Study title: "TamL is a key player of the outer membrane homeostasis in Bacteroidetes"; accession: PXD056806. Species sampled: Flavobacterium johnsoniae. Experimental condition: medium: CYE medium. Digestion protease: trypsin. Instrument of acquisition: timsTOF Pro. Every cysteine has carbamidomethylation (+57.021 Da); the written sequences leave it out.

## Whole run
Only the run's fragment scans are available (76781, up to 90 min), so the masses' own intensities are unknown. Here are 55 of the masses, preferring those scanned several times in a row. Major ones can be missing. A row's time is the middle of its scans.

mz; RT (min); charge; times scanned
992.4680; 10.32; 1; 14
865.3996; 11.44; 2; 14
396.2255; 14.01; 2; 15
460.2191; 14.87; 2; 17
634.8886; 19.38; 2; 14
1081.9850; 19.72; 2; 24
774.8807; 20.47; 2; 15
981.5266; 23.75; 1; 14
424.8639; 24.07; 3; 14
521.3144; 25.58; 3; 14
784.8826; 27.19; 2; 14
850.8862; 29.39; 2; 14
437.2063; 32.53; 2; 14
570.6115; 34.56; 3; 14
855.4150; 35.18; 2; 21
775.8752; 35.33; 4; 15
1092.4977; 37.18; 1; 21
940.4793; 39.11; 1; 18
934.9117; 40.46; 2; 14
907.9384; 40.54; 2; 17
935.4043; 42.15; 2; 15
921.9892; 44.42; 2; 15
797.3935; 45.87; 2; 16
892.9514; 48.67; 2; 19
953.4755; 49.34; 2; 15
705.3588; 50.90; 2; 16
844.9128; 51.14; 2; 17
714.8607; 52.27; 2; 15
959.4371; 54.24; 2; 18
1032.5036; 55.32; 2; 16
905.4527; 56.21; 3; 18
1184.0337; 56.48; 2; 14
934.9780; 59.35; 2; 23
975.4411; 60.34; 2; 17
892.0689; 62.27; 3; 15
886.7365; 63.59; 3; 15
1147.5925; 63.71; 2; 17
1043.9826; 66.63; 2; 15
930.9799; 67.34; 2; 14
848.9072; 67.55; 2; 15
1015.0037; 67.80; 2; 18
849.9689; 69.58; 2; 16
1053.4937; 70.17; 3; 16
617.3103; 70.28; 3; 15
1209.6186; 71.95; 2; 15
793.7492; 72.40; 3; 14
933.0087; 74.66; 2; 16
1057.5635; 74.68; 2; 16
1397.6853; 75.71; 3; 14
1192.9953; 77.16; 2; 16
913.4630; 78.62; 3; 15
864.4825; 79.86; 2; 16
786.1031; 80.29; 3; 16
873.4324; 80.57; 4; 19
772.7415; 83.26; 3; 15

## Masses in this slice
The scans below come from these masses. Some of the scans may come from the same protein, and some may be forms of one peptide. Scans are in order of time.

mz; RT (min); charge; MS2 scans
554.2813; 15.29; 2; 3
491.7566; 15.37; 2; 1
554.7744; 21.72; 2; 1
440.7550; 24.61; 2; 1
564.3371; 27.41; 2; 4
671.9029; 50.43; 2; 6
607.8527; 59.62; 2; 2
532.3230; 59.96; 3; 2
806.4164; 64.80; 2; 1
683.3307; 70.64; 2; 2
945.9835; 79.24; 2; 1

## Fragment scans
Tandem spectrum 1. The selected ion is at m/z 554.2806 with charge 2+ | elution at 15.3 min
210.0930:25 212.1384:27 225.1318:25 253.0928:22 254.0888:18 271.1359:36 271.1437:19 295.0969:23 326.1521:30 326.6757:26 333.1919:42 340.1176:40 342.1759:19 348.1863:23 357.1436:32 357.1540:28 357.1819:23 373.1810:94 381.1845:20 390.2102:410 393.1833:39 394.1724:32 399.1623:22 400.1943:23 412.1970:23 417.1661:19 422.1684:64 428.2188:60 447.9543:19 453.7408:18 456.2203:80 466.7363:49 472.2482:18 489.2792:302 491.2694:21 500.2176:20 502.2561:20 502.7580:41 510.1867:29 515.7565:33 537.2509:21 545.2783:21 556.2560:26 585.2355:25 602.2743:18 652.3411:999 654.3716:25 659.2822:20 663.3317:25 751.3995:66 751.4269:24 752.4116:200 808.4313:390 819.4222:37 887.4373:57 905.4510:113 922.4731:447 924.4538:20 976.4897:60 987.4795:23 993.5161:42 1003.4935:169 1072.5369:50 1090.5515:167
Possible identities: {"NANGVYVGSAR": 0.99}
Source protein: TonB-dependent siderophore receptor (Fjoh_2280, A5FHK7)
Marked peaks: y3 (333.1919) | y4 (390.2102) | y5 (489.2792) | y6 (652.3411) | y6²⁺ (326.6757) | y7 (751.3995) | y8 (808.4313) | y9 (922.4731) | y10 (993.5161) | b4 (357.1540) | b5 (456.2203) | y4-NH3 (373.1810) | y5-NH3 (472.2482) | y9-NH3 (905.4510) | y10-NH3 (976.4897) | precursor-H2O²⁺ (545.2783) | ANGV internal (342.1759)

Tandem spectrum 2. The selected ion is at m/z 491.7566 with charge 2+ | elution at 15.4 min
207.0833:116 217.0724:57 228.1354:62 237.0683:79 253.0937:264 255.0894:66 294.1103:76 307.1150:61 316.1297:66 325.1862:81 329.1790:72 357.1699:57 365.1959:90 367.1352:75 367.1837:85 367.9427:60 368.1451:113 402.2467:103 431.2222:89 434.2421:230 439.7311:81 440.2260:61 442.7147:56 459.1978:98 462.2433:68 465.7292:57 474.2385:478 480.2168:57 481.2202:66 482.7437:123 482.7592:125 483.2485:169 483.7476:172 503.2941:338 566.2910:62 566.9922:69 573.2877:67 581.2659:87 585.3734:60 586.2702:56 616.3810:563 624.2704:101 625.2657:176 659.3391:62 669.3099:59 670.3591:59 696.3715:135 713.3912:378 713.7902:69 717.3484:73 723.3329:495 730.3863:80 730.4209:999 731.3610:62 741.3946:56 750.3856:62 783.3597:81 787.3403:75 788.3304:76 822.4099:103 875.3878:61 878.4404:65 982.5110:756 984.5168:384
Possible identities: {"DHNLTLNR": 0.99}
Source protein: Surface antigen (D15) (Fjoh_1900, A5FIP1)
Marked peaks: y3 (402.2467) | y4 (503.2941) | y5 (616.3810) | y6 (730.4209) | y7²⁺ (434.2421) | b2 (253.0937) | b3 (367.1352) | b4 (480.2168) | b5 (581.2659) | y6-NH3 (713.3912) | precursor-H2O²⁺ (482.7592) | precursor-NH3²⁺ (483.2485) | precursor (982.5110) | HNL internal (365.1959) | precursor-NH3²⁺ M+1 (483.7476)

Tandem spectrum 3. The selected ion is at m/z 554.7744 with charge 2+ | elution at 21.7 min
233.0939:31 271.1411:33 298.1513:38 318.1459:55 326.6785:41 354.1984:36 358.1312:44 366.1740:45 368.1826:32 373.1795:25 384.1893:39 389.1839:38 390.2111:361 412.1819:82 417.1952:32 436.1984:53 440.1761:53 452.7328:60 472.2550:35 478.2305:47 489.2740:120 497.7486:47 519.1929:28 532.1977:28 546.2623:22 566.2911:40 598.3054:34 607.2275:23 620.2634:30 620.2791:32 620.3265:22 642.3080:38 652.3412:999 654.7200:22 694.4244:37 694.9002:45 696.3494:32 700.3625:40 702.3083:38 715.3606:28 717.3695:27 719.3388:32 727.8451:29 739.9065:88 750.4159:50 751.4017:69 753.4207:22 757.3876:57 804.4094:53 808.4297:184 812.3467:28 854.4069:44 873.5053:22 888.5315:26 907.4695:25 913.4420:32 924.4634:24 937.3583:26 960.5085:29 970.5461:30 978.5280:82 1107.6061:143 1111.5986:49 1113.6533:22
Against scan 1, the neutral mass is about 0.99 Da heavier. The peaks in common include that scan's y4, y5, y6, y6²⁺, y7 and y8.
Possible identities: {"NAN(deam)GVYVGSAR": 0.95}
Source protein: TonB-dependent siderophore receptor (Fjoh_2280, A5FHK7)
Marked peaks: y4 (390.2111) | y5 (489.2740) | y6 (652.3412) | y6²⁺ (326.6785) | y7 (751.4017) | y8 (808.4297) | y10²⁺ (497.7486) | b4 (358.1312) | b6 (620.2634) | b7 (719.3388) | y4-NH3 (373.1795) | y5-NH3 (472.2550) | b5-NH3 (440.1761) | b7-NH3 (702.3083) | precursor-NH3²⁺ (546.2623)

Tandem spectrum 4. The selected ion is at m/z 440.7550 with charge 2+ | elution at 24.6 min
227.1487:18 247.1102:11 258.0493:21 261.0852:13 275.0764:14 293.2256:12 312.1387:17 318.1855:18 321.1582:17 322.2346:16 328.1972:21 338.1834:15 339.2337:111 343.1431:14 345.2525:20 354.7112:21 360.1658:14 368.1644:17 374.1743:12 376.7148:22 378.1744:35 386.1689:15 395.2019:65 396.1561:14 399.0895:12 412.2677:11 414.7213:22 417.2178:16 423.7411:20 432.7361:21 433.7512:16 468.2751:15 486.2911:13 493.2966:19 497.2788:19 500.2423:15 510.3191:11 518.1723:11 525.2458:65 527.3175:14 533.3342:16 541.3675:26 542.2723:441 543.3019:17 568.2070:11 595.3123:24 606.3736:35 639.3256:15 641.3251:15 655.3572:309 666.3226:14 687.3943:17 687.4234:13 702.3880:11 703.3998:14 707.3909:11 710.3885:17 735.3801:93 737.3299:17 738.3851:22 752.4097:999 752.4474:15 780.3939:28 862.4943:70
Possible identities: {"KPIFGYR": 0.99}
Source protein: Cytochrome c oxidase subunit I (BKM63_09205, A0A1J7CNE1)
Marked peaks: y2 (338.1834) | y3 (395.2019) | y4 (542.2723) | y5 (655.3572) | y6 (752.4097) | y6²⁺ (376.7148) | b3 (339.2337) | y2-NH3 (321.1582) | y3-NH3 (378.1744) | y4-NH3 (525.2458) | y6-NH3 (735.3801)

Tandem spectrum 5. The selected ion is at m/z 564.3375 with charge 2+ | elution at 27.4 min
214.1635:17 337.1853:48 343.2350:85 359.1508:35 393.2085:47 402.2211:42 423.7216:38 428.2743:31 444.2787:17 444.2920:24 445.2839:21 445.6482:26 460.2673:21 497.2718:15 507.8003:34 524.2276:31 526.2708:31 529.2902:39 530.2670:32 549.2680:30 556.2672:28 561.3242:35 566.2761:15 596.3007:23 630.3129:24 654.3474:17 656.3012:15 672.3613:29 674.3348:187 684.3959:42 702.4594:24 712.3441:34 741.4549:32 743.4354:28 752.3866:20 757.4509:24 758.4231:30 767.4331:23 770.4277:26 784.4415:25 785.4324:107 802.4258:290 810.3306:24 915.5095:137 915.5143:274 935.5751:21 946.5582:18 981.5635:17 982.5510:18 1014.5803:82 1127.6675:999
Possible identities: {"LVIKDDTPVK": 0.99}
Source protein: Surface antigen (D15) (Fjoh_1900, A5FIP1)
Marked peaks: y3 (343.2350) | y4 (444.2787) | y6 (674.3348) | y7 (802.4258) | y8 (915.5143) | y9 (1014.5803) | y9²⁺ (507.8003) | b6 (684.3959) | b7 (785.4324) | b9 (981.5635) | y7-NH3²⁺ (393.2085) | b7-H2O (767.4331) | precursor (1127.6675)

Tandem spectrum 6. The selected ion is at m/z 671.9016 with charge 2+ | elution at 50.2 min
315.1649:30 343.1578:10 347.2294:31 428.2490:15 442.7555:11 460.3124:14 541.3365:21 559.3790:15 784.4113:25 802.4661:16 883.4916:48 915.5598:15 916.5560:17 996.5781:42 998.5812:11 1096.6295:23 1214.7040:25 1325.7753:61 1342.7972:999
Possible identities: {"KGEILNEVIVTK": 0.99}
Source protein: TonB-dependent siderophore receptor (Fjoh_2280, A5FHK7)
Marked peaks: y3 (347.2294) | y4 (460.3124) | y5 (559.3790) | y7 (802.4661) | y8 (915.5598) | y11 (1214.7040) | b3 (315.1649) | b4 (428.2490) | b5 (541.3365) | b7 (784.4113) | b8 (883.4916) | b9 (996.5781) | precursor (1342.7972) | y8 M+1 (916.5560)

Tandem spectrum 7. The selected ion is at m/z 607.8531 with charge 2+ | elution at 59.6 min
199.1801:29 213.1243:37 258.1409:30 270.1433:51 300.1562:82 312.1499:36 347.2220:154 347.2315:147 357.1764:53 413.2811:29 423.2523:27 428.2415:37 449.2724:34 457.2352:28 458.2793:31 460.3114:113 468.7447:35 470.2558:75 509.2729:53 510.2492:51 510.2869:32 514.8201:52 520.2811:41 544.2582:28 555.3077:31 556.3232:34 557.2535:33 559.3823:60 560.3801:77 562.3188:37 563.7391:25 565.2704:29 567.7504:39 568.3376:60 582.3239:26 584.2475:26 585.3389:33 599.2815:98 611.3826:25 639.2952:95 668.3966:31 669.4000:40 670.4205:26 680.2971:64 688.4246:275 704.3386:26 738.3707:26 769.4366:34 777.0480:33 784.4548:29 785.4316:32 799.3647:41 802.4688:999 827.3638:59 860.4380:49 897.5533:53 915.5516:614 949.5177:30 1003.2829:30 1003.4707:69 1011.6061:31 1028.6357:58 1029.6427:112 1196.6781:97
Compared with scan 6, this peptide measures about 128.10 Da lighter. Recurring here: that scan's y3, y4, y5, y7 and y8. Moved by the same mass: scan 6's b4 to 300.1562 (b3 here).
Possible identities: {"GEILNEVIVTK": 0.99}
Source protein: TonB-dependent siderophore receptor (Fjoh_2280, A5FHK7)
Marked peaks: y3 (347.2315) | y4 (460.3114) | y5 (559.3823) | y6 (688.4246) | y7 (802.4688) | y8 (915.5516) | y8²⁺ (458.2793) | y9 (1028.6357) | y9²⁺ (514.8201) | b3 (300.1562) | y6-H2O (670.4205) | y7-H2O (784.4548) | y8-H2O²⁺ (449.2724) | y9-NH3 (1011.6061) | b5-H2O (509.2729) | b6-NH3 (639.2952) | b7-NH3 (738.3707) | LNE internal (357.1764)

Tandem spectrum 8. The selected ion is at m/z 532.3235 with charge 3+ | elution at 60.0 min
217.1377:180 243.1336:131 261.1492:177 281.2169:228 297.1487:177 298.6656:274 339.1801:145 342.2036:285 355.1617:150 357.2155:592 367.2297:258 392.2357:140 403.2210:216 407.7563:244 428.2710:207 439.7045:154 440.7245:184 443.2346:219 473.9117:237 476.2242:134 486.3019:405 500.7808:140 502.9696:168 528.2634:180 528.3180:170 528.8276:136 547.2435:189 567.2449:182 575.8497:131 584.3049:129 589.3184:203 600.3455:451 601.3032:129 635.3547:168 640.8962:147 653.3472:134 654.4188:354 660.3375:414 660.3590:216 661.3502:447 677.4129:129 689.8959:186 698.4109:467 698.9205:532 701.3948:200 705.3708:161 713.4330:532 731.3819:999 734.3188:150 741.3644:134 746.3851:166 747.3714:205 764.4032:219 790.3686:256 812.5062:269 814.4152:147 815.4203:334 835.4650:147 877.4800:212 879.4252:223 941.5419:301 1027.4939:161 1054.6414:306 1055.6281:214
Possible identities: {"AKDILLEVLNKNPK": 0.99}
Source protein: Small conductance mechanosensitive channel (SAMN05444388_101239, A0A1M5G3S5)
Marked peaks: y4 (486.3019) | y5 (600.3455) | y6 (713.4330) | y6²⁺ (357.2155) | y7 (812.5062) | y8 (941.5419) | y9 (1054.6414) | y11²⁺ (640.8962) | y12²⁺ (698.4109) | b6 (654.4188) | b7²⁺ (392.2357) | y10-NH3²⁺ (575.8497) | y12-NH3²⁺ (689.8959) | DIL internal (342.2036)

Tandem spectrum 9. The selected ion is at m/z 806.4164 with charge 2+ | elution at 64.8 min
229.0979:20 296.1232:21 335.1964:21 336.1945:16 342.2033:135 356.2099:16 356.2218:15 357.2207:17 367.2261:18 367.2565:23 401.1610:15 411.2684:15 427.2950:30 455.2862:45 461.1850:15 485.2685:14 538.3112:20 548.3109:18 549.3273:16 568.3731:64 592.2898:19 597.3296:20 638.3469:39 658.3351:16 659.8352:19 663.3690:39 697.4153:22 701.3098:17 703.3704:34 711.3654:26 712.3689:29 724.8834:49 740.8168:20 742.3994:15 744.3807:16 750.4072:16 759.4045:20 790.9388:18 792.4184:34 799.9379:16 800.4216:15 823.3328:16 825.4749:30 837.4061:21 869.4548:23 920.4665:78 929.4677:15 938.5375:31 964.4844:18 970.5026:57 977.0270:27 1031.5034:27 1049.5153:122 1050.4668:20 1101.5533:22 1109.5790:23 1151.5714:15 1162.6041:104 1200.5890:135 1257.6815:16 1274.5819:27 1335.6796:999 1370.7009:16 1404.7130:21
Possible identities: {"YLPEGDLLYTGGSVK": 0.90}
Source protein: Surface antigen (D15) (Fjoh_1900, A5FIP1)
Marked peaks: y7 (711.3654) | y11 (1109.5790) | y13 (1335.6796) | y14²⁺ (724.8834) | y13-NH3²⁺ (659.8352) | DLL internal (342.2033)
Further peaks fit a co-eluting peptide: ELGITETQGFYINK (2+), giving b7 (744.3807) | y7 (869.4548) | y8 (970.5026) | y10 (1200.5890)

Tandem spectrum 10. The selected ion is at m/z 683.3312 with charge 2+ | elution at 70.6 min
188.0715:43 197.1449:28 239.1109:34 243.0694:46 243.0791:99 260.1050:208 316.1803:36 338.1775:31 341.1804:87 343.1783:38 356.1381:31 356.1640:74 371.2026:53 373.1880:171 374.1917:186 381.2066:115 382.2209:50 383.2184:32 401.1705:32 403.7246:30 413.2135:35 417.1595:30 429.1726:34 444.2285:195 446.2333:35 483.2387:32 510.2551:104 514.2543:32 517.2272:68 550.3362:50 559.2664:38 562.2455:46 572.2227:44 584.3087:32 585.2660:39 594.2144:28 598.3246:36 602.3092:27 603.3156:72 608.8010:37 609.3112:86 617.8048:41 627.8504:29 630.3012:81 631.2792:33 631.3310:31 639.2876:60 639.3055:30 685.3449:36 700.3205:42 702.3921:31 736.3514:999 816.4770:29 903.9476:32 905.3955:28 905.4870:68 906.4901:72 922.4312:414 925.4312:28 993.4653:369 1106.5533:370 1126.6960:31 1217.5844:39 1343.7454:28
Possible identities: {"MQLAWPEESFK": 0.99}
Source protein: Cytochrome c oxidase subunit I (BKM63_09205, A0A1J7CNE1)
Marked peaks: y3 (381.2066) | y4 (510.2551) | y5 (639.3055) | y6 (736.3514) | y7 (922.4312) | y8 (993.4653) | y9 (1106.5533) | y10²⁺ (617.8048) | b2 (260.1050) | b3 (373.1880) | b4 (444.2285) | b5 (630.3012) | y7-NH3 (905.3955) | y10-NH3 (1217.5844) | y10-H2O²⁺ (608.8010) | b2-NH3 (243.0791) | b3-NH3 (356.1640) | a5 (602.3092)

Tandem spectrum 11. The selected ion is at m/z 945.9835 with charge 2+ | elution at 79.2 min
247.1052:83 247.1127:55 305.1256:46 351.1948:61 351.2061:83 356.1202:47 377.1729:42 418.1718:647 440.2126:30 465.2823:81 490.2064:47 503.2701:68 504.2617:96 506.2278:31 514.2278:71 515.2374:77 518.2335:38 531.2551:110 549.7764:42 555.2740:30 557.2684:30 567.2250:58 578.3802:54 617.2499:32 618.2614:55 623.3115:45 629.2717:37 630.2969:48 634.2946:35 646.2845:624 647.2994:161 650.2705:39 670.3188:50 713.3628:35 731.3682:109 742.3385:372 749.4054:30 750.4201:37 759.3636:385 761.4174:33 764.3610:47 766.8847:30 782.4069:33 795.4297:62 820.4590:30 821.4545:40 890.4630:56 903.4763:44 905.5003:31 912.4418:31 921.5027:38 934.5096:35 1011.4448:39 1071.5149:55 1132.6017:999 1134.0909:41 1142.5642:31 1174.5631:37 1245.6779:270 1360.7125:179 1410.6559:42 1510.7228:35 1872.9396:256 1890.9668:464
Possible identities: unidentified

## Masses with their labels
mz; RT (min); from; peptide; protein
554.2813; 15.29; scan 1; NANGVYVGSAR; TonB-dependent siderophore receptor (A5FHK7)
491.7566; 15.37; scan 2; DHNLTLNR; Surface antigen (D15) (A5FIP1)
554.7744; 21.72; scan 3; NAN(deam)GVYVGSAR; TonB-dependent siderophore receptor (A5FHK7)
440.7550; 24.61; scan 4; KPIFGYR; Cytochrome c oxidase subunit I (A0A1J7CNE1)
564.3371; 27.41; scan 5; LVIKDDTPVK; Surface antigen (D15) (A5FIP1)
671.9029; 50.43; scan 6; KGEILNEVIVTK; TonB-dependent siderophore receptor (A5FHK7)
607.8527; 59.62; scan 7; GEILNEVIVTK; TonB-dependent siderophore receptor (A5FHK7)
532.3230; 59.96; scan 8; AKDILLEVLNKNPK; Small conductance mechanosensitive channel (A0A1M5G3S5)
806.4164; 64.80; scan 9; YLPEGDLLYTGGSVK; Surface antigen (D15) (A5FIP1)
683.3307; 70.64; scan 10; MQLAWPEESFK; Cytochrome c oxidase subunit I (A0A1J7CNE1)
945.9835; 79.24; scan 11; unknown; -

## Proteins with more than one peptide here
- Scans 1, 3, 6 and 7: 3 peptides of TonB-dependent siderophore receptor (Fjoh_2280, A5FHK7). These scans cover residues 38-49 and 94-104 of its 742 residues.
- Scans 2, 5 and 9: 3 peptides of Surface antigen (D15) (Fjoh_1900, A5FIP1). These scans cover residues 32-46, 241-250 and 316-323 of its 772 residues.
- Scans 4 and 10: 2 peptides of Cytochrome c oxidase subunit I (BKM63_09205, A0A1J7CNE1). These scans cover residues 61-71 and 316-322 of its 600 residues.